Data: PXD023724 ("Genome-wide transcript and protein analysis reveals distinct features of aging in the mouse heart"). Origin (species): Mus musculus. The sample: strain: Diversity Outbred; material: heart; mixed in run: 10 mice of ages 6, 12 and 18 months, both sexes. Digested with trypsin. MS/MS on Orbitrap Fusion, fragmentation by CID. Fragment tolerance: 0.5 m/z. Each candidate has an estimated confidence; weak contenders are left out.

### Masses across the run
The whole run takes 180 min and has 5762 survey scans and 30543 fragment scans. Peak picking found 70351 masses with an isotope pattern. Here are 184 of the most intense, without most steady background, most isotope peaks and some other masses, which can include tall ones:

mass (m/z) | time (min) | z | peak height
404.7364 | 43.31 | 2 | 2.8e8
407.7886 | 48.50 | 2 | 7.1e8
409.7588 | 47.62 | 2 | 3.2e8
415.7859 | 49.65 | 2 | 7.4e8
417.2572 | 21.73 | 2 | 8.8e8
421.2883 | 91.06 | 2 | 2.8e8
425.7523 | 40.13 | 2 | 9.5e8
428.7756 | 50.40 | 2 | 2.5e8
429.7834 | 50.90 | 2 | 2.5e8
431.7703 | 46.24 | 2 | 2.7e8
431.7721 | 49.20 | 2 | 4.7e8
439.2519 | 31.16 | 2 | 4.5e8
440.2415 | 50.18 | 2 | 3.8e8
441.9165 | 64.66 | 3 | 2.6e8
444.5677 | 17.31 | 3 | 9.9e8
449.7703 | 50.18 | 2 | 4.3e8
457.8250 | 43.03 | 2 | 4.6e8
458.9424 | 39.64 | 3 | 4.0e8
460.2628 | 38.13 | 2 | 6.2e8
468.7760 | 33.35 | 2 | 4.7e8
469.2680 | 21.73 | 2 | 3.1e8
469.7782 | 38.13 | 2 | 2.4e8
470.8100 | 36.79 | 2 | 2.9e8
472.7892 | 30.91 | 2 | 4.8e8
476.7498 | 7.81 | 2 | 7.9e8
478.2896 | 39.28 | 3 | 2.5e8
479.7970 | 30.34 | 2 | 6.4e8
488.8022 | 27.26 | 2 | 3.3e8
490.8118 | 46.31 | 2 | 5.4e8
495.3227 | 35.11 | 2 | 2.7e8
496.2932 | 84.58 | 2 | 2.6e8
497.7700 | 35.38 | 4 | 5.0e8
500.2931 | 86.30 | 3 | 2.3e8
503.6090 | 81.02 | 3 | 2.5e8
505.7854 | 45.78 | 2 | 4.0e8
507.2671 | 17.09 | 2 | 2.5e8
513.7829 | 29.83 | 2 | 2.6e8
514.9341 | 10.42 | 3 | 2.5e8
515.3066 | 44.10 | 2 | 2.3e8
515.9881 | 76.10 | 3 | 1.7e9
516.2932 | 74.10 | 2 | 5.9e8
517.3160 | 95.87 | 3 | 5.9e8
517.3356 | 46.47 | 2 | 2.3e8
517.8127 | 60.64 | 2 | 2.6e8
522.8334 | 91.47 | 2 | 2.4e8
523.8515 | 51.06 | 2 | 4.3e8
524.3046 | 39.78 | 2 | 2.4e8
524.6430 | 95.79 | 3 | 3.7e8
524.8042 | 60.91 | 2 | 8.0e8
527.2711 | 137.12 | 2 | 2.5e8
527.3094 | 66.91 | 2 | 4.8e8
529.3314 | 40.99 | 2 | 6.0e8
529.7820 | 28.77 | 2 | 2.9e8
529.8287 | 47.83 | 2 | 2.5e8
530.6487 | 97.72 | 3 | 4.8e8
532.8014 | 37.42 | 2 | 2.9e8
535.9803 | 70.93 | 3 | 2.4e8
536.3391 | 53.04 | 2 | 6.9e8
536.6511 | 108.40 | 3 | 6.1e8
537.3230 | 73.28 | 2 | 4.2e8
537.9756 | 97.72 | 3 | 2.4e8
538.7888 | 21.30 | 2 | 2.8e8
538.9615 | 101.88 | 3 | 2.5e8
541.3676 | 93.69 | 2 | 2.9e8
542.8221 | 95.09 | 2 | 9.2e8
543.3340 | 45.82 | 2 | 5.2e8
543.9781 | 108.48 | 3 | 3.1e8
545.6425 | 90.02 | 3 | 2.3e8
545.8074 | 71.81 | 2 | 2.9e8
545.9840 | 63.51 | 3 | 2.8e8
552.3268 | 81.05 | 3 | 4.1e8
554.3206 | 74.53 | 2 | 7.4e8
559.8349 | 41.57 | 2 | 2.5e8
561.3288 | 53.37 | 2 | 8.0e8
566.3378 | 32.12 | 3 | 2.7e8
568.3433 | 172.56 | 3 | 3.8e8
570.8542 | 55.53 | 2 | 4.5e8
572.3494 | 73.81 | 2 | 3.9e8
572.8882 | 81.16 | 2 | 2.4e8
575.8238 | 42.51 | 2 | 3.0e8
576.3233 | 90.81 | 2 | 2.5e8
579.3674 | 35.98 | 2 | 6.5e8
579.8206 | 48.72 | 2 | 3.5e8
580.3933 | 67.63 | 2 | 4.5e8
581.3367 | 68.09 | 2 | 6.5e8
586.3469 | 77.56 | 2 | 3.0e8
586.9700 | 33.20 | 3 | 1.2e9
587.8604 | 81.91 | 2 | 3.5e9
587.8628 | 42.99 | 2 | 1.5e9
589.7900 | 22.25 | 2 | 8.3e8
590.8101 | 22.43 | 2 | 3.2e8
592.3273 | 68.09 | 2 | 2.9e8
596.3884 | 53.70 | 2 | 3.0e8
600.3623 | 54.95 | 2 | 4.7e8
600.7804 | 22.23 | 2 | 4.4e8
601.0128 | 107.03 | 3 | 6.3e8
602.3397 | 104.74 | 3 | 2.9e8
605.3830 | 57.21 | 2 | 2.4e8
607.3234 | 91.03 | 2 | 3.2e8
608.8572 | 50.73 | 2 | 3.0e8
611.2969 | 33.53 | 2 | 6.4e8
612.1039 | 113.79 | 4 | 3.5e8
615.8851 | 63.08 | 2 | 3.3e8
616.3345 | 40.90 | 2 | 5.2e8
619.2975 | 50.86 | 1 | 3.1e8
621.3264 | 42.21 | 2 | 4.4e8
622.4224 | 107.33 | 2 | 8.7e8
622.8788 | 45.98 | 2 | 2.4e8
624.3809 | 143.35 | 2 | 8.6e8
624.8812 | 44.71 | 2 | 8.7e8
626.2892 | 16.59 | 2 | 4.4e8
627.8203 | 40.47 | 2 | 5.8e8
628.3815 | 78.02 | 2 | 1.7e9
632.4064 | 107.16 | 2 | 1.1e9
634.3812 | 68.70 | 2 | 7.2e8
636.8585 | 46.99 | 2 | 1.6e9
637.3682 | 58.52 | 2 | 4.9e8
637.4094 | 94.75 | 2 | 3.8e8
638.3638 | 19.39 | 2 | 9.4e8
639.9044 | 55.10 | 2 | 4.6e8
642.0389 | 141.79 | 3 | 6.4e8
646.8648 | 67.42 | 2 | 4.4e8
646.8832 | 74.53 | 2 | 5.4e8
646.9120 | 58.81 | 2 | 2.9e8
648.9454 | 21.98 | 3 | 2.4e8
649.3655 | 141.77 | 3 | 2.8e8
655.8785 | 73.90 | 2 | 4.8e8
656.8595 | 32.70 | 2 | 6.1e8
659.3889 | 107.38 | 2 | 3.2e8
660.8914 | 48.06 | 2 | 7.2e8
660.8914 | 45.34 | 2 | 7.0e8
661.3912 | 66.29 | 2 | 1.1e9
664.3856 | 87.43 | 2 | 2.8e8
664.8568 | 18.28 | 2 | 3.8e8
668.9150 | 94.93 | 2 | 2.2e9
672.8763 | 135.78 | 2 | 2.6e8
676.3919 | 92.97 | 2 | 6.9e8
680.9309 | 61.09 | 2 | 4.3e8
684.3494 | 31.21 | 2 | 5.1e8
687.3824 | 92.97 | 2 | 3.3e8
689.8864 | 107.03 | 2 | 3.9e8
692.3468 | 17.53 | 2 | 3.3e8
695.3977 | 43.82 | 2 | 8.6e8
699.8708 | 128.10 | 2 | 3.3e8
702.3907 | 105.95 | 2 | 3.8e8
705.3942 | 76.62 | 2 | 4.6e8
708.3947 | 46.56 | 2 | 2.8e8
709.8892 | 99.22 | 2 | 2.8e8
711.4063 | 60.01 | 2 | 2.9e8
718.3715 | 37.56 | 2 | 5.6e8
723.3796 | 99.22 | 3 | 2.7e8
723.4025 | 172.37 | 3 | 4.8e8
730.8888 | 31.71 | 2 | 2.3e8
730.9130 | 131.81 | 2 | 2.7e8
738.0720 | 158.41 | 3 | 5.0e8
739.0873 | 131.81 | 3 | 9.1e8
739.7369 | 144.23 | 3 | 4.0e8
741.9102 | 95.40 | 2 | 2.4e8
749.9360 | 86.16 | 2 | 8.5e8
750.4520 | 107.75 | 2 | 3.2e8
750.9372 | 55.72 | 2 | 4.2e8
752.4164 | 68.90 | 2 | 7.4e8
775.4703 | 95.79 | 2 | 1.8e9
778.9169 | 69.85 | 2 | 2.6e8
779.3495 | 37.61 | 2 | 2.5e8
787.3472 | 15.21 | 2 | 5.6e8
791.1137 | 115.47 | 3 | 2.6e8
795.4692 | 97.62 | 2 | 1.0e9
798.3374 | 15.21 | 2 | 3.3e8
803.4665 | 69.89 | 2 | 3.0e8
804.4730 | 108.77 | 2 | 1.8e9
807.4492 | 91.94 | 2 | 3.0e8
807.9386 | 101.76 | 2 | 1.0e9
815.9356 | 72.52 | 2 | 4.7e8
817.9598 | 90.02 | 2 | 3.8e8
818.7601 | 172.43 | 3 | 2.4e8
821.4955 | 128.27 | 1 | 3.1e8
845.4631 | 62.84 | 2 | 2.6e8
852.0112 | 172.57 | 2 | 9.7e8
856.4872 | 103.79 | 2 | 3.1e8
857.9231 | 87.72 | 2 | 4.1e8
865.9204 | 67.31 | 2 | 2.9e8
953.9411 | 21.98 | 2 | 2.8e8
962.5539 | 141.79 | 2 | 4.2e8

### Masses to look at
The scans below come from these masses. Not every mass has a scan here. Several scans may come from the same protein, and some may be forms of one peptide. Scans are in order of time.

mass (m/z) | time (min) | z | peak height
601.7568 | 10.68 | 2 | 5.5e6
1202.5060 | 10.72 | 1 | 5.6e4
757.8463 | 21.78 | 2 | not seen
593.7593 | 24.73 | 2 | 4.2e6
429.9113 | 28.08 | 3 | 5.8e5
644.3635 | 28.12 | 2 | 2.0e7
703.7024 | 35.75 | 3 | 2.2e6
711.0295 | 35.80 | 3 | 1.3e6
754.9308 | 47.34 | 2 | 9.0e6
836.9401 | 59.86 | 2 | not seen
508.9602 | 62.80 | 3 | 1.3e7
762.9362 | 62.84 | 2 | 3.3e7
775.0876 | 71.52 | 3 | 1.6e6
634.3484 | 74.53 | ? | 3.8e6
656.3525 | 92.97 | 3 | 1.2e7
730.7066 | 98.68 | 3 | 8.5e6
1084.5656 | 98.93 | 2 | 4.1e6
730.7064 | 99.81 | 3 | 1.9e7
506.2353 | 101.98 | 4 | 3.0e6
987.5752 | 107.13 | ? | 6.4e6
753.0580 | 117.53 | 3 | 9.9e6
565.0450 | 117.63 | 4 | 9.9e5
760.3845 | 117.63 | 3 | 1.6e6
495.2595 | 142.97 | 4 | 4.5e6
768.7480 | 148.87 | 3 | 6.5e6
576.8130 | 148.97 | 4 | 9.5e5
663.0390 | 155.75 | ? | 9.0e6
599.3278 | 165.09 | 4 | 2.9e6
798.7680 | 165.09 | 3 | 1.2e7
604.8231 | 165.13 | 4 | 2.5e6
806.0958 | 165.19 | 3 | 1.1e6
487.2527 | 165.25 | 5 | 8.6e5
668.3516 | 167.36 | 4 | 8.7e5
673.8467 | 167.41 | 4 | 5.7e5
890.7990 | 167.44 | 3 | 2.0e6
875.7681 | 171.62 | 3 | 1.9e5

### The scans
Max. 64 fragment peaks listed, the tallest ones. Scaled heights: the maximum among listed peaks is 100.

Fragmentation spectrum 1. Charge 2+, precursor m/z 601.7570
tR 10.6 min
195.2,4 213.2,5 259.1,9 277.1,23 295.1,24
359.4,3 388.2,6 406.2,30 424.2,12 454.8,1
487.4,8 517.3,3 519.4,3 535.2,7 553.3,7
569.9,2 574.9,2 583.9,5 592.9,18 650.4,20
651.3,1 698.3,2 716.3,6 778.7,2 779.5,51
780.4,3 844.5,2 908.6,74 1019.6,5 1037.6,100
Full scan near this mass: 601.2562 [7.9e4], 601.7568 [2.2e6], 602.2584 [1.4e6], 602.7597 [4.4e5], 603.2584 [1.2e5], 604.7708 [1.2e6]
Proposed peptides:
1) [TMT6plex]-EQYEEEM[Oxidation] - firm, 99%
From: Myosin-6 (Myh6, Q02566)
Ion assignments: 1037.6 (b6+), 908.6 (b5+), 779.5 (b4+), 406.2 (y3-H2O+), 295.1 (y2+), 277.1 (y2-H2O+), 650.4 (b3+), 592.9 (prec-H2O++), 424.2 (y3+), 487.4 (b2+), 553.3 (y4+), 535.2 (y4-H2O+), 716.3 (y5+), 1019.6 (b6-H2O+), 359.4 (b1+), 780.4 (b4+ iso1), 844.5 (y6+), 698.3 (y5-H2O+), 651.3 (b3+ iso1)

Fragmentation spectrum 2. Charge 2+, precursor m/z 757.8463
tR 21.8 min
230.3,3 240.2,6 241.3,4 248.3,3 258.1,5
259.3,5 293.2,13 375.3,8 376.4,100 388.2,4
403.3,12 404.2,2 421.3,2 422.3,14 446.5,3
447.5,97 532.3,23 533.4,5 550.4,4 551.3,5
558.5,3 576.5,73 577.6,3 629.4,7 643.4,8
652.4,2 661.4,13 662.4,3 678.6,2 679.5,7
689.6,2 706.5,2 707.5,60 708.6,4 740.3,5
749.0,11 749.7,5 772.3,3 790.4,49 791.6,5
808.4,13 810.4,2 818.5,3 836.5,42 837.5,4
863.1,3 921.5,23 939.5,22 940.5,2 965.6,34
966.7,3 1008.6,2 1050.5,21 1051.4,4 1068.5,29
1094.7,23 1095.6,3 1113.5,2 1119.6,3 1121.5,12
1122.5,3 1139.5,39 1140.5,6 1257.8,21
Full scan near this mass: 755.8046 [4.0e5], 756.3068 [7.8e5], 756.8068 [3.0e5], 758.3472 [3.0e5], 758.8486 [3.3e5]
Proposed peptides:
1) EQYEEEMEAK[TMT6plex] - firm, 99%
From: Myosin-6 (Myh6, Q02566)
Ion assignments: 376.4 (y1+), 447.5 (y2+), 576.5 (y3+), 707.5 (y4+), 790.4 (b6-H2O+), 836.5 (y5+), 1139.5 (b9+), 965.6 (y6+), 1068.5 (b8+), 1094.7 (y7+), 921.5 (b7-H2O+), 532.3 (b4-H2O+), 939.5 (b7+), 1257.8 (y8+), 1050.5 (b8-H2O+), 808.4 (b6+), 661.4 (b5-H2O+), 403.3 (b3-H2O+), 1121.5 (b9-H2O+), 749.0 (prec-H2O++), 679.5 (b5+), 240.2 (b2-H2O+), 1140.5 (b9+ iso1), 791.6 (b6-H2O+ iso1), 258.1 (b2+), 708.6 (y4+ iso1), 550.4 (b4+), 837.5 (y5+ iso1), 230.3 (a2+), 818.5 (y5-H2O+), 966.7 (y6+ iso1), 1095.6 (y7+ iso1), 558.5 (y3-H2O+), 577.6 (y3+ iso1), 940.5 (b7+ iso1), 421.3 (b3+)

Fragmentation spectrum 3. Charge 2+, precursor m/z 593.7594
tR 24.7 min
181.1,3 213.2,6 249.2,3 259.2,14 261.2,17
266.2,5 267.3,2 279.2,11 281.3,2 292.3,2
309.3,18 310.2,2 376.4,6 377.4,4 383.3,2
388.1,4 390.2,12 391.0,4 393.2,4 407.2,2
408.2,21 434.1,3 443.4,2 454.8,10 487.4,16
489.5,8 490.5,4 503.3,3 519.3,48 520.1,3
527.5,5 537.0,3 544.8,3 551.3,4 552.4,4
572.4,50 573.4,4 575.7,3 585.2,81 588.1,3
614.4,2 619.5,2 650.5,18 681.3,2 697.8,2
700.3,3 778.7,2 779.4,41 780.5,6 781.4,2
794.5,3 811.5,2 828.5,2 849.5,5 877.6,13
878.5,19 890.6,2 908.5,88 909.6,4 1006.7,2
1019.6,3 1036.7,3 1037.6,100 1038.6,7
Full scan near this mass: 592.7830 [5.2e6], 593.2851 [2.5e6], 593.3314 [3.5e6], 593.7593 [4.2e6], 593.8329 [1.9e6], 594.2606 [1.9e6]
Compared with scan 1, the neutral mass is about 16.00 Da lighter. Recurring here: that scan's b2+, b3+, b4+, b5+ and b6+. Shifted by that mass: that scan's y2+ to 279.2, y3+ to 408.2, y5+ to 700.3.
Proposed peptides:
1) [TMT6plex]-EQYEEEM - firm, 99%
From: Myosin-6 (Myh6, Q02566)
Ion assignments: 1037.6 (b6+), 908.5 (b5+), 585.2 (prec-H2O++), 779.4 (b4+), 408.2 (y3+), 650.5 (b3+), 261.2 (y2-H2O+), 487.4 (b2+), 390.2 (y3-H2O+), 279.2 (y2+), 1038.6 (b6+ iso1), 780.5 (b4+ iso1), 391.0 (y3-H2O+ iso1), 909.6 (b5+ iso1), 700.3 (y5+)

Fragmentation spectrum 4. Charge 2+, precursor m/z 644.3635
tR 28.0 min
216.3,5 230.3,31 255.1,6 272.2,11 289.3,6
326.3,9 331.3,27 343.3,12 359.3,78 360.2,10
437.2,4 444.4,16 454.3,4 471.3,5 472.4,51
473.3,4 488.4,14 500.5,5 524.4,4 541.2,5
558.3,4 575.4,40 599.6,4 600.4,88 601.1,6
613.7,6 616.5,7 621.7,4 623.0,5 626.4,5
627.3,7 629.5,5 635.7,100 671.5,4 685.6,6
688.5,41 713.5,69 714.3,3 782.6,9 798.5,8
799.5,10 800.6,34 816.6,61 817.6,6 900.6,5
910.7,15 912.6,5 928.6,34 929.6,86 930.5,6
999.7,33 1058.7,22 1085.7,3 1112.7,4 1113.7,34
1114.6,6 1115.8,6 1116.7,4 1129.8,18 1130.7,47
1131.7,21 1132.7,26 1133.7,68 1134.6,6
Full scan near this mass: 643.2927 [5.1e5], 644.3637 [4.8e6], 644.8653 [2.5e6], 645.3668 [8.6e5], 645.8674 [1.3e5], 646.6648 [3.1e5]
Proposed peptides:
1) [TMT6plex]-EIQLSQANR - firm, 99%
From: Myosin-6 (Myh6, Q02566)
Ion assignments: 635.7 (prec-H2O++), 600.4 (b3+), 929.6 (y8+), 359.3 (b1+), 713.5 (b4+), 816.6 (y7+), 472.4 (b2+), 688.5 (y6+), 575.4 (y5+), 928.6 (b6+), 800.6 (b5+), 1113.7 (b8+), 999.7 (b7+), 331.3 (a1+), 444.4 (a2+), 910.7 (b6-H2O+), 488.4 (y4+), 343.3 (y3-NH3+), 272.2 (y2-NH3+), 799.5 (y7-NH3+), 360.2 (y3+), 782.6 (b5-H2O+), 798.5 (y7-H2O+), 930.5 (y8+ iso1), 1114.6 (b8+ iso1), 817.6 (y7+ iso1), 289.3 (y2+), 471.3 (y4-NH3+), 912.6 (y8-NH3+), 900.6 (a6+), 558.3 (y5-NH3+), 671.5 (y6-NH3+), 473.3 (b2+ iso1), 454.3 (b2-H2O+), 1085.7 (a8+), 714.3 (b4+ iso1)

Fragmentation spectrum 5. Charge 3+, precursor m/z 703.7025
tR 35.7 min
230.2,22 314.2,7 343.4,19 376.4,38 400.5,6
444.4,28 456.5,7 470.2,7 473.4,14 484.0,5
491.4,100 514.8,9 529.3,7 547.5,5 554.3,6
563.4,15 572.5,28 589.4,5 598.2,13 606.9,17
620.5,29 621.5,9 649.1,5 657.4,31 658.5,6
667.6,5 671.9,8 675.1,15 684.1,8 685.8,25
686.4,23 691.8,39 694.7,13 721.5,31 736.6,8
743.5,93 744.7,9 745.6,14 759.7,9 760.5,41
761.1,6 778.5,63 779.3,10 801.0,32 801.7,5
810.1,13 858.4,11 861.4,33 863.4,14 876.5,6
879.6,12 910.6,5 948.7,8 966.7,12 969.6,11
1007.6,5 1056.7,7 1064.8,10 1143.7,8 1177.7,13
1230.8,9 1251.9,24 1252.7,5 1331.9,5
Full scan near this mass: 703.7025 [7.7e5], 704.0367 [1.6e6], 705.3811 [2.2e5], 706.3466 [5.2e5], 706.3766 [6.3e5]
Proposed peptides:
1) [TMT6plex]-LTPTTPESSSTGTEDK[TMT6plex] - firm, 99%
From: Sequestosome-1 (Sqstm1, Q64337)
Ion assignments: 491.4 (y2+), 743.5 (b5+), 778.5 (y5+), 760.5 (y5-H2O+), 376.4 (y1+), 801.0 (b14-H2O++), 657.4 (b11-H2O++), 721.5 (y4+), 620.5 (y3+), 572.5 (b9++), 444.4 (b2+), 343.4 (b1+), 606.9 (b10-H2O++), 563.4 (b9-H2O++), 675.1 (y11-H2O++), 473.4 (y2-H2O+), 745.6 (b13++), 810.1 (b14++), 694.7 (b12++), 966.7 (y7+), 879.6 (y6+), 969.6 (b7+), 858.4 (b15-H2O++), 779.3 (y5+ iso1), 1230.8 (b10+), 621.5 (y3+ iso1), 744.7 (b5+ iso1), 1143.7 (b9+), 684.1 (y11++), 736.6 (b13-H2O++), 1056.7 (b8+), 484.0 (y7++), 1331.9 (b11+)

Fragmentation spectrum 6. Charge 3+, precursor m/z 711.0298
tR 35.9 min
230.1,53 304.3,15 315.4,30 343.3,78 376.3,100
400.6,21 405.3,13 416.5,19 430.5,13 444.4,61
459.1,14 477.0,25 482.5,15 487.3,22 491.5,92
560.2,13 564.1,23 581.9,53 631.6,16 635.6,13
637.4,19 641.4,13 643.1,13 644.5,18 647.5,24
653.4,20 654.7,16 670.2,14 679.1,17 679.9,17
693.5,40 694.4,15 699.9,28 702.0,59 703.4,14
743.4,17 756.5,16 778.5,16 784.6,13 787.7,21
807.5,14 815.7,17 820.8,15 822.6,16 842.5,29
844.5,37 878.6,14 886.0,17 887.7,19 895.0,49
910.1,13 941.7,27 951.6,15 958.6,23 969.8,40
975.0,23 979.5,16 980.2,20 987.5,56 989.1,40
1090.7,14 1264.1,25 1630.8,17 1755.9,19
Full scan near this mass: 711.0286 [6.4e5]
Proposed peptides:
1) [TMT6plex]-LTPTTPESSSTGTEDK[TMT6plex] and a sodium ion in place of a proton (+21.982 Da), position not fixed by the fragments - tentative, 40%
2) another sequence or form - tentative, 60%
From: Sequestosome-1 (Sqstm1, Q64337), if the peptide is right
Ion assignments: 376.3 (y1+), 491.5 (y2+), 343.3 (b1+), 444.4 (b2+), 581.9 (y9++), 895.0 (y15++), 969.8 (b7+), 844.5 (y14++), 315.4 (a1+), 941.7 (a7+), 637.4 (y10-H2O++), 416.5 (a2+), 1755.9 (b15+), 886.0 (y15-H2O++), 743.4 (y4+), 822.6 (b6-H2O+), 951.6 (b7-H2O+), 820.8 (b14++), 878.6 (b15++)

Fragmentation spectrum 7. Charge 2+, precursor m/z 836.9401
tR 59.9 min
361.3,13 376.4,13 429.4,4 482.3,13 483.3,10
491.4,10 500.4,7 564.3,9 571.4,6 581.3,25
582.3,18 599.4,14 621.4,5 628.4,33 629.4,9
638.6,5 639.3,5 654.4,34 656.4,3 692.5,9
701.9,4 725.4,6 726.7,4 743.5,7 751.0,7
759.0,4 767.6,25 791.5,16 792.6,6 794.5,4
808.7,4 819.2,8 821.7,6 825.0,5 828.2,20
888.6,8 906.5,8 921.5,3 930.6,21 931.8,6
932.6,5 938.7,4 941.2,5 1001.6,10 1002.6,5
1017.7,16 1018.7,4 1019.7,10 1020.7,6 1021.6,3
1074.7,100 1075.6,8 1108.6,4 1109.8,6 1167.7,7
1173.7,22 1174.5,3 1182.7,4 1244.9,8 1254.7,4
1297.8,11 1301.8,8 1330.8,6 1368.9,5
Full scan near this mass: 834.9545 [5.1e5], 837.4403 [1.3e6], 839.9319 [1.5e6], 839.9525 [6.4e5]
Proposed peptides:
1) GVNTGAVGSYIYDK[TMT6plex] - firm, 99%
From: Cysteine-rich protein 2 (Crip2, Q9DCT8)
Ion assignments: 1074.7 (y7+), 654.4 (y3+), 628.4 (a8+), 767.6 (y4+), 581.3 (b7-H2O+), 1173.7 (y8+), 930.6 (y5+), 828.2 (prec-H2O++), 1017.7 (y6+), 599.4 (b7+), 482.3 (b6-H2O+), 376.4 (y1+), 1297.8 (b13+), 1019.7 (b11+), 491.4 (y2+), 1001.6 (b11-H2O+), 888.6 (b10-H2O+), 906.5 (b10+), 1075.6 (y7+ iso1), 1244.9 (y9+), 1301.8 (y10+), 500.4 (b6+), 743.5 (b9+), 931.8 (y5+ iso1), 725.4 (b9-H2O+), 1020.7 (b11+ iso1), 638.6 (b8-H2O+), 759.0 (y12++), 1018.7 (y6+ iso1), 808.7 (y13++), 1182.7 (b12+), 429.4 (b5+), 1174.5 (y8+ iso1), 656.4 (b8+)

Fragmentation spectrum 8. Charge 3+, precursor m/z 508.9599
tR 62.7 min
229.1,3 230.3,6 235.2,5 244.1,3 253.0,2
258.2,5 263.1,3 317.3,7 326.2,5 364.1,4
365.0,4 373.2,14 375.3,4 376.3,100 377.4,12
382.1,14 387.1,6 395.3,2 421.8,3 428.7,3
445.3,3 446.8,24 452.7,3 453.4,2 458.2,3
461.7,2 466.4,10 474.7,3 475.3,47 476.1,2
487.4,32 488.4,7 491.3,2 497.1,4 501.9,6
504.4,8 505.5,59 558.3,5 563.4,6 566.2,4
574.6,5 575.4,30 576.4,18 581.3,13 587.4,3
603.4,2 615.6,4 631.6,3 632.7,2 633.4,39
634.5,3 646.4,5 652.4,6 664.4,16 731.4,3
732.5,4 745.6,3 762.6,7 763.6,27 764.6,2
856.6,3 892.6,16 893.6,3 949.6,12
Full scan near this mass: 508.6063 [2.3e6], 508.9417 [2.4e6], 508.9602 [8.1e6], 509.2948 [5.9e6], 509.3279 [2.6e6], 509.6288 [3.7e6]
Proposed peptides:
1) [TMT6plex]-SVFTVEGAEK[TMT6plex] - firm, 99%
From: Myosin-binding protein C, cardiac-type (Mybpc3, O70468)
Ion assignments: 376.3 (y1+), 505.5 (y2+), 475.3 (b7++), 633.4 (y4+), 487.4 (y2-H2O+), 575.4 (b9++), 763.6 (b5+), 446.8 (b6++), 576.4 (y3+), 892.6 (b6+), 664.4 (b4+), 382.1 (y5++), 949.6 (b7+), 377.4 (y1+ iso1), 466.4 (b7-H2O++), 317.3 (b1+), 762.6 (y5+), 563.4 (b3+), 646.4 (b4-H2O+), 893.6 (b6+ iso1), 634.5 (y4+ iso1), 764.6 (b5+ iso1)

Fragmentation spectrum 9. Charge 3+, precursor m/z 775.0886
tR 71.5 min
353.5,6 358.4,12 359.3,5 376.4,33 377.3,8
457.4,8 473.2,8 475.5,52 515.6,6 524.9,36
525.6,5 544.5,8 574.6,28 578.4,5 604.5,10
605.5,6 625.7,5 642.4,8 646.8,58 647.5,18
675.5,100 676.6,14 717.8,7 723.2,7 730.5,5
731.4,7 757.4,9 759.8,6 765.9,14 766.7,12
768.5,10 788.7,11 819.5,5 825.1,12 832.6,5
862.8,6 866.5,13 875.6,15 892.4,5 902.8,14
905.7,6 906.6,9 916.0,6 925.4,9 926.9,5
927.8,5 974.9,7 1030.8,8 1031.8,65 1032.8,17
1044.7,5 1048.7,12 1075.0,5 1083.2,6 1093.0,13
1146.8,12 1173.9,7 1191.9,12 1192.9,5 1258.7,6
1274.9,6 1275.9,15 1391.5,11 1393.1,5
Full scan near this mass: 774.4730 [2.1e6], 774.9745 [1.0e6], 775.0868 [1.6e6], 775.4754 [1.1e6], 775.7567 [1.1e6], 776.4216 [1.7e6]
Proposed peptides:
1) [TMT6plex]-RVTFEADEN[Deamidated]ENITVVK[TMT6plex] - firm, 98%
From: MICOS complex subunit Mic19 (Chchd3, Q9CRB9)
Ion assignments: 675.5 (y4+), 1031.8 (y7+), 646.8 (b9++), 475.5 (y2+), 524.9 (b7++), 376.4 (y1+), 574.6 (y3+), 1032.8 (y7+ iso1), 1275.9 (y9+), 875.6 (b13++), 676.6 (y4+ iso1), 902.8 (y6+), 866.5 (b13-H2O++), 1146.8 (y8+), 1048.7 (b7+), 825.1 (b12++), 358.4 (a1+ or y1-H2O+), 788.7 (y5+), 768.5 (b11++), 925.4 (b14++), 377.3 (y1+ iso1), 1030.8 (b7-H2O+), 862.8 (b5+)

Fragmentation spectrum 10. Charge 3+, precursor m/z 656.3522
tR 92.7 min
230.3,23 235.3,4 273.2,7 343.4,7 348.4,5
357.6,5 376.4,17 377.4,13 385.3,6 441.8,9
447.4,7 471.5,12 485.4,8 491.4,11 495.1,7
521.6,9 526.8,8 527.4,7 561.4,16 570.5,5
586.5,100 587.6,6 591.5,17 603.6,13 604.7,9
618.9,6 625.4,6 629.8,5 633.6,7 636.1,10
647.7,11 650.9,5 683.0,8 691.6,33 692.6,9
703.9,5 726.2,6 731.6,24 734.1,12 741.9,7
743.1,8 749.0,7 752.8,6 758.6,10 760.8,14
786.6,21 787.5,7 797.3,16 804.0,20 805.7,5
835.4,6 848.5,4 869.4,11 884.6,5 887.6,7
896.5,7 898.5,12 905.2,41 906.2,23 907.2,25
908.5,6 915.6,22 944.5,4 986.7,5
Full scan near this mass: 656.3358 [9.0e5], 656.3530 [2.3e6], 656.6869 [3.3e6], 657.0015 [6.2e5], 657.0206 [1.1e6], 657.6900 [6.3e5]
Proposed peptides:
1) [TMT6plex]-LQDAEEAVEAVNAK[TMT6plex] with a sodium ion in place of a proton (+21.982 Da); the site is not settled - good, 90%
From: Myosin-6 (Myh6, Q02566) (or a close relative)
Ion assignments: 586.5 (b3+), 691.6 (y11++), 731.6 (y5+), 915.6 (b6+), 786.6 (b5+), 804.0 (y13-H2O++), 591.5 (y9++), 376.4 (y1+), 561.4 (y3+), 471.5 (b2+), 898.5 (b6-NH3+), 491.4 (y7++), 758.6 (a5+), 441.8 (y6++), 526.8 (y8++), 343.4 (b1+), 749.0 (y12++), 887.6 (a6+), 447.4 (y2+), 587.6 (b3+ iso1), 618.9 (b9++), 986.7 (b7+)

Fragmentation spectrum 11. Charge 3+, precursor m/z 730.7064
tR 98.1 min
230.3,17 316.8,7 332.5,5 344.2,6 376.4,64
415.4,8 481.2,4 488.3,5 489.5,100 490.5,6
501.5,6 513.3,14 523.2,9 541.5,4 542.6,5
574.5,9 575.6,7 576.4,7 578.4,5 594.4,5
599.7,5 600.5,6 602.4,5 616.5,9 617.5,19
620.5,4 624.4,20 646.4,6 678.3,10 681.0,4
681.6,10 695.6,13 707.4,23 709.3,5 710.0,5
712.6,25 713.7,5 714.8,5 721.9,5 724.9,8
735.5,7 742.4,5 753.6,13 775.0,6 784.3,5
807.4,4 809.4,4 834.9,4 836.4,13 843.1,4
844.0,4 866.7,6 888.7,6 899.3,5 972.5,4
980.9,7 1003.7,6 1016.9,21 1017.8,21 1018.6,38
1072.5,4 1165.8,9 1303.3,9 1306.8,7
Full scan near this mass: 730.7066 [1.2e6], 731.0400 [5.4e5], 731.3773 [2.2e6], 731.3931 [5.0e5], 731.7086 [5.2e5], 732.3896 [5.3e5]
Proposed peptides:
1) [TMT6plex]-NAYEESLEHLETFK[TMT6plex], carrying a sodium ion in place of a proton (+21.982 Da) at an undetermined site - good, 90%
From: Myosin-6 (Myh6, Q02566) (or a close relative)
Ion assignments: 489.5 (y10-H2O+++), 376.4 (y1+), 1018.6 (b7-H2O+), 707.4 (b4+), 624.4 (y3+), 753.6 (y4+), 836.4 (b5+), 678.3 (y9++), 616.5 (y13+++), 523.2 (y2+), 415.4 (b2+), 724.9 (prec-H2O+++), 735.5 (y4-H2O+), 344.2 (b1+), 866.7 (y5+), 1003.7 (y6+), 888.7 (y12++), 742.4 (y10++), 594.4 (b8++), 578.4 (b3+)

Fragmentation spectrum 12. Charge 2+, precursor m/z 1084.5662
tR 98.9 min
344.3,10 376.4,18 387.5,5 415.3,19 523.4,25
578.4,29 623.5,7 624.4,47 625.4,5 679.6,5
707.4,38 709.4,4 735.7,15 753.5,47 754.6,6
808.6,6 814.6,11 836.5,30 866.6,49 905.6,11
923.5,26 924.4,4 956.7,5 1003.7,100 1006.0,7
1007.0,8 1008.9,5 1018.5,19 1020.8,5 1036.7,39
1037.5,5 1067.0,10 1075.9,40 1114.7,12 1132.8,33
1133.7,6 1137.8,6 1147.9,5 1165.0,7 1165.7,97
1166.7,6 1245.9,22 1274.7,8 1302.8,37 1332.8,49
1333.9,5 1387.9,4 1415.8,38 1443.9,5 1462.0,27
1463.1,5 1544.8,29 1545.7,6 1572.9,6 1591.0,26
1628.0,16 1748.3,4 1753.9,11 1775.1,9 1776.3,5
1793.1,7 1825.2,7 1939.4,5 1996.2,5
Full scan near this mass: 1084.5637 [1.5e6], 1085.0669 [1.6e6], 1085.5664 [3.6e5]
Against scan 11, the neutral mass is about 21.98 Da lighter. Recurring here: that scan's b4+, b5+, y1+, y2+, y3+, y4+, y5+ and y6+.
Proposed peptides:
1) [TMT6plex]-NAYEESLEHLETFK[TMT6plex] - firm, 99%
From: Myosin-6 (Myh6, Q02566) (or a close relative)
Ion assignments: 1003.7 (y6+), 1165.7 (b8+), 1332.8 (y9+), 866.6 (y5+), 624.4 (y3+), 753.5 (y4+), 1075.9 (prec-H2O++), 1036.7 (b7+), 707.4 (b4+), 1415.8 (b10+), 1302.8 (b9+), 1132.8 (y7+), 836.5 (b5+), 1544.8 (b11+), 578.4 (b3+), 1462.0 (y10+), 1591.0 (y11+), 923.5 (b6+), 523.4 (y2+), 1245.9 (y8+), 1018.5 (b7-H2O+), 415.3 (b2+), 376.4 (y1+), 1628.0 (b12-H2O+), 1114.7 (y7-H2O+), 1753.9 (y12+), 905.6 (b6-H2O+), 814.6 (b12-H2O++), 344.3 (b1+), 1274.7 (a9+), 1793.1 (b13+), 1825.2 (y13+), 623.5 (y8++), 1572.9 (y11-H2O+), 1166.7 (b8+ iso1), 1133.7 (y7+ iso1), 1545.7 (b11+ iso1), 808.6 (a5+), 754.6 (y4+ iso1), 1037.5 (b7+ iso1), 1463.1 (y10+ iso1), 1443.9 (y10-H2O+), 679.6 (a4+), 1333.9 (y9+ iso1), 625.4 (y3+ iso1), 924.4 (b6+ iso1)

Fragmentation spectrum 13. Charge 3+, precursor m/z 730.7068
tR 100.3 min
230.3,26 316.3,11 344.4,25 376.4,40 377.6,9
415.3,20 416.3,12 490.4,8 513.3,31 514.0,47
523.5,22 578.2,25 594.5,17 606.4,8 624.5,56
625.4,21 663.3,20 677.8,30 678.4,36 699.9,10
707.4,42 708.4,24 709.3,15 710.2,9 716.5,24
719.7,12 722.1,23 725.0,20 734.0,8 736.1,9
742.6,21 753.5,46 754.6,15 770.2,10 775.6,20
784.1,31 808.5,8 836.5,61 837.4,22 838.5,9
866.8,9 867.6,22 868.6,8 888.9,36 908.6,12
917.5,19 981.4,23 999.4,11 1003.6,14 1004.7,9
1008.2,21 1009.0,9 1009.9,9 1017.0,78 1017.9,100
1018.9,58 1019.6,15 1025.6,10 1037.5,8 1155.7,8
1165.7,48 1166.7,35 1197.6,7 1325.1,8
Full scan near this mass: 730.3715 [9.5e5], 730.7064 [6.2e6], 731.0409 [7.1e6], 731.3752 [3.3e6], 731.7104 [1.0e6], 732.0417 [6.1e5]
Proposed peptides: none found

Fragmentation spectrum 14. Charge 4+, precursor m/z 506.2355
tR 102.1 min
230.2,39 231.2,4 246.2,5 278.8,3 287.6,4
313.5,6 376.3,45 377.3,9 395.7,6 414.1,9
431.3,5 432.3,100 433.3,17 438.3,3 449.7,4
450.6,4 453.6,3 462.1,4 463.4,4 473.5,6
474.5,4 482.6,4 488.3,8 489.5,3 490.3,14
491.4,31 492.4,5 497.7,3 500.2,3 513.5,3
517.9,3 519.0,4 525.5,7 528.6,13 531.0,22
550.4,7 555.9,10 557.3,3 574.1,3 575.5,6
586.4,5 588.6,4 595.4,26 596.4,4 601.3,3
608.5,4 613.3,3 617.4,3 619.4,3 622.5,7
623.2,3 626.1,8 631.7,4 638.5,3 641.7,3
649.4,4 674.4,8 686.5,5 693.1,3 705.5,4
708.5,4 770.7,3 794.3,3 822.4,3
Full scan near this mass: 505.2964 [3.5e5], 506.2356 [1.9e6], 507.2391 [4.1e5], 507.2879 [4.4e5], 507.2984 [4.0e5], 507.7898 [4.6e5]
Proposed peptides: no reliable match

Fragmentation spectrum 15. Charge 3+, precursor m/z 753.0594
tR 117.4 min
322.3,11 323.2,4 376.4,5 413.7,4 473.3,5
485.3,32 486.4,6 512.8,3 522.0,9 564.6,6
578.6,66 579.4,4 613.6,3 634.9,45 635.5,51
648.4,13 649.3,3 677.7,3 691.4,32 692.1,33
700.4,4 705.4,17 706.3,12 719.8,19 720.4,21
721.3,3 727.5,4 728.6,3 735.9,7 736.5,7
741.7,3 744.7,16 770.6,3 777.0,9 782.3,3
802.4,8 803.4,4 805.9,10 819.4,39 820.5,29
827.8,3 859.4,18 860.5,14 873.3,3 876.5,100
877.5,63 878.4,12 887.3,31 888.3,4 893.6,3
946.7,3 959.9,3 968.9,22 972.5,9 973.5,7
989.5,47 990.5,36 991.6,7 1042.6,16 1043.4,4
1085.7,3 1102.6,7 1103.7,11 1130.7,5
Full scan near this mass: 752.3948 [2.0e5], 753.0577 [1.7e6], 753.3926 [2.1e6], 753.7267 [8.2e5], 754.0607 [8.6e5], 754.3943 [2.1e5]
Proposed peptides:
1) [TMT6plex]-THC[Carbamidomethyl]VVSELIIGNGYYFR - firm, 99%
From: Myosin-binding protein C, cardiac-type (Mybpc3, O70468)
Ion assignments: 876.5 (y7+), 578.6 (b8++), 877.5 (y7+ iso1), 989.5 (y8+), 634.9 (b9++), 819.4 (y6+), 990.5 (y8+ iso1), 485.3 (y3+), 691.4 (b10++), 887.3 (b14++), 968.9 (b15++), 719.8 (b11++), 859.4 (y7-NH3+), 705.4 (y5+), 1042.6 (b7+), 648.4 (y4+), 322.3 (y2+), 805.9 (b13++), 522.0 (b7++), 777.0 (b12++), 972.5 (y8-NH3+), 802.4 (y6-NH3+), 1102.6 (y9+), 486.4 (y3+ iso1), 727.5 (b4+), 803.4 (y6-NH3+ iso1), 1043.4 (b7+ iso1), 649.3 (y4+ iso1)

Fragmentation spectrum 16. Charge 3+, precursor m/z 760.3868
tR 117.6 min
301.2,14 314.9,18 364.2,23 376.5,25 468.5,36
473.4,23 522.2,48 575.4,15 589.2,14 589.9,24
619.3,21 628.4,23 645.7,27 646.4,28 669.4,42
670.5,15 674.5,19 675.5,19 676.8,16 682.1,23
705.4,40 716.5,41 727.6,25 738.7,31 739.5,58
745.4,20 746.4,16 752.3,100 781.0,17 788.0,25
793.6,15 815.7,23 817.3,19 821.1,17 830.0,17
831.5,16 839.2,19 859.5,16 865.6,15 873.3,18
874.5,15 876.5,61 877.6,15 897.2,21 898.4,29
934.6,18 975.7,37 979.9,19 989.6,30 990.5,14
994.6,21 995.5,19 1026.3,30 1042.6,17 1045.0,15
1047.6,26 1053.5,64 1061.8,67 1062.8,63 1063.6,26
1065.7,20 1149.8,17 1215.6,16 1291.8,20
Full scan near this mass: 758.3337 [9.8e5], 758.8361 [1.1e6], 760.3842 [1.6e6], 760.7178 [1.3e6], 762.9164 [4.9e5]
Proposed peptides: unidentified

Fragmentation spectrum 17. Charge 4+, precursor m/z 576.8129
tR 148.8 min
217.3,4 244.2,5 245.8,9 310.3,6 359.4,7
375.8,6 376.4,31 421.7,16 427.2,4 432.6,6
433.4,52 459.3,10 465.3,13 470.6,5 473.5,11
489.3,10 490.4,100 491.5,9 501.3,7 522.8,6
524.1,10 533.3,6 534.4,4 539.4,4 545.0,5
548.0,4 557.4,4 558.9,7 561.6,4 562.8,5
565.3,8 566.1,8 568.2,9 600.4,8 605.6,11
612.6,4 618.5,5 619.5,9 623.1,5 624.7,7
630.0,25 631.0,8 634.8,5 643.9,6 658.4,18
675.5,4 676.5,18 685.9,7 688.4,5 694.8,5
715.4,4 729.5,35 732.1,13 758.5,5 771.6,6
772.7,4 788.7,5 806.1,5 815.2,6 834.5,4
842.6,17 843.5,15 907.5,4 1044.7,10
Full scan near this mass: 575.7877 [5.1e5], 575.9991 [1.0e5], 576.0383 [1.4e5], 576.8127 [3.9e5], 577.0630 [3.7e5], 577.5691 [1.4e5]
Proposed peptides:
1) [TMT6plex]-LQEEISDLTEQLGEGGK[TMT6plex] - firm, 99%
From: Myosin-6 (Myh6, Q02566)
Ion assignments: 490.4 (y3+), 433.4 (y2+), 729.5 (b4+), 376.4 (y1+), 630.0 (b9++), 658.4 (y5-H2O+), 676.5 (y5+), 842.6 (b5+), 465.3 (b6++), 732.1 (y12++), 473.5 (y3-NH3+), 524.1 (y8++), 459.3 (y7++), 1044.7 (b7+), 491.5 (y3+ iso1), 619.5 (y4+), 245.8 (y3++), 600.4 (b3+), 359.4 (y1-NH3+), 815.2 (b12++), 771.6 (y6-H2O+), 310.3 (y4++), 688.4 (y11++), 758.5 (b11++), 788.7 (y13++)

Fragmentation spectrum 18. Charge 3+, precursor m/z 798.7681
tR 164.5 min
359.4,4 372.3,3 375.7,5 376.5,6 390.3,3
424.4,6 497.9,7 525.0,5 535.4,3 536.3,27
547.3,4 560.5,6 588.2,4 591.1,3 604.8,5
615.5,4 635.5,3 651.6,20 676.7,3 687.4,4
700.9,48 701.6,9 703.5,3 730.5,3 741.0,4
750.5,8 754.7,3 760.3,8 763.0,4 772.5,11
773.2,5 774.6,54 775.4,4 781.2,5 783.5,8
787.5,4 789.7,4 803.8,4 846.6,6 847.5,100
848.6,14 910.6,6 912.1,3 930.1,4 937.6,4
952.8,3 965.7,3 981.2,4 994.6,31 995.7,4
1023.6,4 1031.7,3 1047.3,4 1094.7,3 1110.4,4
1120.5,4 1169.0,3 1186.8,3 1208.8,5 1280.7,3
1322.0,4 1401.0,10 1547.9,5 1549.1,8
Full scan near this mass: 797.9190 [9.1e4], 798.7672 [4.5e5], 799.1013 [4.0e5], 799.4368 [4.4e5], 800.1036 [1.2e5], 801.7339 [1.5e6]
Proposed peptides:
1) [TMT6plex]-HGYPLILYDVFPDVC[Carbamidomethyl]K[TMT6plex] - firm, 99%
From: 3-hydroxyisobutyrate dehydrogenase, mitochondrial (Hibadh, Q99L13)
Ion assignments: 847.5 (y5+), 774.6 (b11++), 700.9 (b10++), 994.6 (y6+), 536.3 (y2+), 651.6 (b9++), 848.6 (y5+ iso1), 1401.0 (b10+), 750.5 (y4+), 497.9 (y6++), 376.5 (y1+), 910.6 (b6+), 1547.9 (b11+), 1208.8 (y8+), 604.8 (y8++), 995.7 (y6+ iso1), 930.1 (b14++), 359.4 (y1-NH3+), 1023.6 (b7+), 1186.8 (b8+), 635.5 (y3+)

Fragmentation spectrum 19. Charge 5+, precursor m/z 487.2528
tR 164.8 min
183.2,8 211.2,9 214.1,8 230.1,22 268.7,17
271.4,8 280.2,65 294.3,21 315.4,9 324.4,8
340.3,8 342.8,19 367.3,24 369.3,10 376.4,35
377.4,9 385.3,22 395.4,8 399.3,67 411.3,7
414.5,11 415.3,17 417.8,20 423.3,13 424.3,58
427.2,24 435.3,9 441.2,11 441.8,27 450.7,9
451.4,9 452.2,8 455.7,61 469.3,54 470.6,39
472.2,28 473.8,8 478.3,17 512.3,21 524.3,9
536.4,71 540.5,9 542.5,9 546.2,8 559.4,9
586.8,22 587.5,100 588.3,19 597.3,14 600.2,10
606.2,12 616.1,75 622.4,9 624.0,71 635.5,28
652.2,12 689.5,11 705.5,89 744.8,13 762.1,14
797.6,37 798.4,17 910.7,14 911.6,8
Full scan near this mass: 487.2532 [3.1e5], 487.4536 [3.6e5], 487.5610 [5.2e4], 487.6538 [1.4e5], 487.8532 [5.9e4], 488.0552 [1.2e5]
Relative to scan 18, the neutral mass is about 37.95 Da heavier. The peaks in common include that scan's b6+, y1+, y2+ and y3+. Moved by the same mass, divided by the ion's charge: scan 18's y8++ to 624.0.
Proposed peptides:
1) [TMT6plex]-HGYPLILYDVFPDVC[Carbamidomethyl]K[TMT6plex] + a calcium ion in place of two protons (+37.947 Da) (site open) - good, 90%
From: 3-hydroxyisobutyrate dehydrogenase, mitochondrial (Hibadh, Q99L13)
Ion assignments: 587.5 (b3+), 705.5 (y9++), 624.0 (y8++), 536.4 (y2+), 399.3 (b5++), 424.3 (b2+), 797.6 (b5+), 376.4 (y1+), 635.5 (y3+), 367.3 (b1+), 294.3 (b3++), 588.3 (b3+ iso1), 342.8 (b4++), 798.4 (b5+ iso1), 910.7 (b6+), 762.1 (y10++), 377.4 (y1+ iso1), 559.4 (a3+), 911.6 (b6+ iso1)

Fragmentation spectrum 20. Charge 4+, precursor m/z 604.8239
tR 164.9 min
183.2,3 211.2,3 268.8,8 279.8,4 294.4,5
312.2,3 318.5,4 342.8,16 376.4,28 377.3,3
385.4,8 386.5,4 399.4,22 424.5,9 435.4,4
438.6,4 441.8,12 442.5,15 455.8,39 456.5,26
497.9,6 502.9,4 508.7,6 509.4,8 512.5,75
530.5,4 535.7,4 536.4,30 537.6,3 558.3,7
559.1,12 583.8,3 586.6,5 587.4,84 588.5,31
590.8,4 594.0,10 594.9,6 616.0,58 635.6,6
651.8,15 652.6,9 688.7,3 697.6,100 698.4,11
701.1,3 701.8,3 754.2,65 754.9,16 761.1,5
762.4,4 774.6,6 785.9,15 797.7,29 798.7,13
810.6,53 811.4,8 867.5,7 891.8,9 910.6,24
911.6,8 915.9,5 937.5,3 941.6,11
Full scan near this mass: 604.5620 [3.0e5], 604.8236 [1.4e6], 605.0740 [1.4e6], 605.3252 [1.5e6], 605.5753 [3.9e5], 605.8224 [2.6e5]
Relative to scan 18, the neutral mass is about 21.98 Da heavier. Shared peaks include that scan's b6+, b9++, b10++, b11++, y1+ and y2+. Moved by the same mass, divided by the ion's charge: scan 18's y8++ to 616.0.
Proposed peptides:
1) [TMT6plex]-HGYPLILYDVFPDVC[Carbamidomethyl]K[TMT6plex], carrying a sodium ion in place of a proton (+21.982 Da) at an undetermined site - good, 90%
From: 3-hydroxyisobutyrate dehydrogenase, mitochondrial (Hibadh, Q99L13)
Ion assignments: 697.6 (y9++), 587.4 (b3+), 512.5 (b7++), 754.2 (y10++), 616.0 (y8++), 810.6 (y11++), 455.8 (b6++), 588.5 (b3+ iso1), 536.4 (y2+), 797.7 (b5+), 376.4 (y1+), 910.6 (b6+), 399.4 (b5++), 342.8 (b4++), 651.8 (b9++), 798.7 (b5+ iso1), 594.0 (b8++), 891.8 (b13++), 911.6 (b6+ iso1), 268.8 (y2++), 558.3 (y7++), 774.6 (b11++), 435.4 (y5++), 701.1 (b10++), 377.3 (y1+ iso1)

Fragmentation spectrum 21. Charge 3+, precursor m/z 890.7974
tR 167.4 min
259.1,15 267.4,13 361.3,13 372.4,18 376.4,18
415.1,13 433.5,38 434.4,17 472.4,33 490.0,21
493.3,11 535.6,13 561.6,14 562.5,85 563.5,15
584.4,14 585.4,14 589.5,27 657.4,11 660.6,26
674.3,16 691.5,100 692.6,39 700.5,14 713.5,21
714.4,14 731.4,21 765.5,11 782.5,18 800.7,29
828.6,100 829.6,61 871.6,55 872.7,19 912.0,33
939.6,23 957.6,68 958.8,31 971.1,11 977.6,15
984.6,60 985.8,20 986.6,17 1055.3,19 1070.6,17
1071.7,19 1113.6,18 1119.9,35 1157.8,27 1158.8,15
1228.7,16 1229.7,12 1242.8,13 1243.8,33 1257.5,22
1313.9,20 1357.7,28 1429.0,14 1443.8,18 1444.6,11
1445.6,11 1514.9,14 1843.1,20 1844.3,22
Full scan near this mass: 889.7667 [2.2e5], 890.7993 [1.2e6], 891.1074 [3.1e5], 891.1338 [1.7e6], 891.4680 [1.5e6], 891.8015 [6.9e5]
Proposed peptides:
1) [TMT6plex]-LELQSALEEAEASLEHEEGK[TMT6plex] - firm, 99%
From: Myosin-6 (Myh6, Q02566) (or a close relative)
Ion assignments: 691.5 (y4+), 828.6 (y5+), 562.5 (y3+), 957.6 (y6+), 829.6 (y5+ iso1), 984.6 (b7+), 871.6 (b6+), 692.6 (y4+ iso1), 433.5 (y2+), 1119.9 (b18++), 472.4 (b2+), 958.8 (y6+ iso1), 800.7 (b5+), 1357.7 (y10+), 1157.8 (y8+), 939.6 (y6-H2O+), 713.5 (b4+), 1313.9 (b10+), 985.8 (b7+ iso1), 1843.1 (b15+), 1055.3 (b17++), 872.7 (b6+ iso1), 1113.6 (b8+), 782.5 (b5-H2O+), 376.4 (y1+), 1070.6 (y7+), 1228.7 (y9+), 1158.8 (y8+ iso1), 563.5 (y3+ iso1), 1242.8 (b9+), 415.1 (y5++), 1229.7 (y9+ iso1), 657.4 (b10++)

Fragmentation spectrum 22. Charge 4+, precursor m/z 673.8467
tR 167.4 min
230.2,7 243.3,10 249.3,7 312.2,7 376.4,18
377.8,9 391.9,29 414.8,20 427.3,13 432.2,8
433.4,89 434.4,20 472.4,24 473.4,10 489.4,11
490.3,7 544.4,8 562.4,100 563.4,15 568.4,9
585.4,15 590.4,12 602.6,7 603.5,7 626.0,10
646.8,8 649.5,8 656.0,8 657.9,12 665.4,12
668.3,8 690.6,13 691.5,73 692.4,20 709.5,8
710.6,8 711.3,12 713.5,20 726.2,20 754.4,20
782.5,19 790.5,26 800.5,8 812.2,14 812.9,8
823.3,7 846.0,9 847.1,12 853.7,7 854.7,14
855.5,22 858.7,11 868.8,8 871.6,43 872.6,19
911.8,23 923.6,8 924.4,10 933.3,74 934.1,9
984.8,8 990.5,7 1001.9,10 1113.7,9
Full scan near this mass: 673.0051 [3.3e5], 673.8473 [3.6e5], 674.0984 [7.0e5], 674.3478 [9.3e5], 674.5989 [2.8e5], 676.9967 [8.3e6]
Proposed peptides: unassigned

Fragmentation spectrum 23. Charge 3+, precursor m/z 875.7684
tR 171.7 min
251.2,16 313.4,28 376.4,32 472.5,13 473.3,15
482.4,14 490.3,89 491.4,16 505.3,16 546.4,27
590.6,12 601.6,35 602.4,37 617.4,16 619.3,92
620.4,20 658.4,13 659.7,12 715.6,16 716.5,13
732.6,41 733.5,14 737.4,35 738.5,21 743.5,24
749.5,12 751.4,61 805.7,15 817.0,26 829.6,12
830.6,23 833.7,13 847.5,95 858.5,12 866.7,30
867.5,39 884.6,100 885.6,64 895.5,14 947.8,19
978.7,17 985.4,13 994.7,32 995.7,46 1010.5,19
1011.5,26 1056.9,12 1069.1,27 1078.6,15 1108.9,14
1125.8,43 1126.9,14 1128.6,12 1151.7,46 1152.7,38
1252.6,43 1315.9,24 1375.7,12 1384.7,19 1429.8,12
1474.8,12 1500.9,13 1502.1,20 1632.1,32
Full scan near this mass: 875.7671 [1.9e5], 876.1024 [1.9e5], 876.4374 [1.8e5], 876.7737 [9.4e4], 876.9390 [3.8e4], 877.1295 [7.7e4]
Proposed peptides:
1) [TMT6plex]-YAGESFPGIYDAMFDIENK[TMT6plex] - firm, 99%
From: N-acetylated-alpha-linked acidic dipeptidase 2 (Naalad2, Q9CZR2)
Ion assignments: 884.6 (b6+), 847.5 (y5+), 619.3 (y3+), 490.3 (y2+), 885.6 (b6+ iso1), 1151.7 (b9+), 1125.8 (y7+ or b18++), 732.6 (y4+), 1152.7 (b9+ iso1), 737.4 (b5+), 376.4 (y1+), 1632.1 (b13+), 994.7 (y6+), 830.6 (y5-NH3+), 738.5 (b5+ iso1), 620.4 (y3+ iso1), 947.8 (b15++), 715.6 (b11++ or y4-NH3+), 491.4 (y2+ iso1), 473.3 (y2-NH3+), 733.5 (y4+ iso1), 472.5 (y2-H2O+), 1500.9 (b12+), 829.6 (y5-H2O+), 1429.8 (b11+), 1474.8 (y10+)

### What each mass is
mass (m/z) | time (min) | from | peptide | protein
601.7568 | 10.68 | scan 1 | [TMT6plex]-EQYEEEM[Oxidation] | Myh6
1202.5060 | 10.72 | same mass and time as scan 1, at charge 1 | [TMT6plex]-EQYEEEM[Oxidation] | Myh6
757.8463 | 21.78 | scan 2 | EQYEEEMEAK[TMT6plex] | Myh6
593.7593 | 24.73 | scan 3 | [TMT6plex]-EQYEEEM | Myh6
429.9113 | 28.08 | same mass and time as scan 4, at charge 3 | [TMT6plex]-EIQLSQANR | Myh6
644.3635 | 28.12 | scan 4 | [TMT6plex]-EIQLSQANR | Myh6
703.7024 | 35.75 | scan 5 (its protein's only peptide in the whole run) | [TMT6plex]-LTPTTPESSSTGTEDK[TMT6plex] | Sqstm1 (rests on one peptide)
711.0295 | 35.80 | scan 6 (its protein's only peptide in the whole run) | [TMT6plex]-LTPTTPESSSTGTEDK[TMT6plex] with a sodium ion in place of a proton (+21.982 Da) (unlocalised) (only a guess) | Sqstm1, if the peptide is right (rests on one peptide)
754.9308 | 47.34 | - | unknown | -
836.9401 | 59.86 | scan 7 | GVNTGAVGSYIYDK[TMT6plex] | Crip2
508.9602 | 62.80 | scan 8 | [TMT6plex]-SVFTVEGAEK[TMT6plex] | Mybpc3
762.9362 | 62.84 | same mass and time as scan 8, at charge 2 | [TMT6plex]-SVFTVEGAEK[TMT6plex] | Mybpc3
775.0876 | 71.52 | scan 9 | [TMT6plex]-RVTFEADEN[Deamidated]ENITVVK[TMT6plex] | Chchd3
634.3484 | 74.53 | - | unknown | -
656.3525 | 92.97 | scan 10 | [TMT6plex]-LQDAEEAVEAVNAK[TMT6plex] plus a sodium ion in place of a proton (+21.982 Da), site not determined | Myh6 (or a close relative)
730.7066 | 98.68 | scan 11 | [TMT6plex]-NAYEESLEHLETFK[TMT6plex] and a sodium ion in place of a proton (+21.982 Da), position not fixed by the fragments | Myh6 (or a close relative)
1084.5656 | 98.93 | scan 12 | [TMT6plex]-NAYEESLEHLETFK[TMT6plex] | Myh6 (or a close relative)
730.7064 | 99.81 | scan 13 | unknown | -
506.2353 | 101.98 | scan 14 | unknown | -
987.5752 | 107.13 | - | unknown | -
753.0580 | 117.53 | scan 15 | [TMT6plex]-THC[Carbamidomethyl]VVSELIIGNGYYFR | Mybpc3
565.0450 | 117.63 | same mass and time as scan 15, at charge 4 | [TMT6plex]-THC[Carbamidomethyl]VVSELIIGNGYYFR | Mybpc3
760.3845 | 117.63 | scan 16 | unknown | -
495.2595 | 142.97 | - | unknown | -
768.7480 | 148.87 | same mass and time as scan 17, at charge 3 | [TMT6plex]-LQEEISDLTEQLGEGGK[TMT6plex] | Myh6
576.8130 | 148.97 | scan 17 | [TMT6plex]-LQEEISDLTEQLGEGGK[TMT6plex] | Myh6
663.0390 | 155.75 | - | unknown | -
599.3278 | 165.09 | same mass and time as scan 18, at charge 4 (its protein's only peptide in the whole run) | [TMT6plex]-HGYPLILYDVFPDVC[Carbamidomethyl]K[TMT6plex] | Hibadh (rests on one peptide)
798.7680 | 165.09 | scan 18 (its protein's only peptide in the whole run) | [TMT6plex]-HGYPLILYDVFPDVC[Carbamidomethyl]K[TMT6plex] | Hibadh (rests on one peptide)
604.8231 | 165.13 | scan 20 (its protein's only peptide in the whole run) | [TMT6plex]-HGYPLILYDVFPDVC[Carbamidomethyl]K[TMT6plex] plus a sodium ion in place of a proton (+21.982 Da), site not determined | Hibadh (rests on one peptide)
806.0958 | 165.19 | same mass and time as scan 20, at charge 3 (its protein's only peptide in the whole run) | [TMT6plex]-HGYPLILYDVFPDVC[Carbamidomethyl]K[TMT6plex] with a sodium ion in place of a proton (+21.982 Da); the site is not settled | Hibadh (rests on one peptide)
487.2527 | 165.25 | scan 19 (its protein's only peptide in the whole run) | [TMT6plex]-HGYPLILYDVFPDVC[Carbamidomethyl]K[TMT6plex] plus a calcium ion in place of two protons (+37.947 Da), site not determined | Hibadh (rests on one peptide)
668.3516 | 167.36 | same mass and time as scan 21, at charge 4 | [TMT6plex]-LELQSALEEAEASLEHEEGK[TMT6plex] | Myh6 (or a close relative)
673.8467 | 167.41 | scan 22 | unknown | -
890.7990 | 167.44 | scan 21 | [TMT6plex]-LELQSALEEAEASLEHEEGK[TMT6plex] | Myh6 (or a close relative)
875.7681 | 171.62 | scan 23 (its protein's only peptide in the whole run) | [TMT6plex]-YAGESFPGIYDAMFDIENK[TMT6plex] | Naalad2 (rests on one peptide)

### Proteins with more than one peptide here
- Scans 1, 2, 3, 4, 10, 11, 12, 17 and 21: 7 peptides of Myosin-6 (Myh6, Q02566). These scans cover residues 1347-1356, 1399-1412, 1488-1501, 1507-1523, 1540-1559 and 1628-1636 of its 1938 residues. 3 of the peptides could also come from a close relative.
- Scans 8 and 15: 2 peptides of Myosin-binding protein C, cardiac-type (Mybpc3, O70468). These scans cover residues 730-739 and 1118-1134 of its 1270 residues.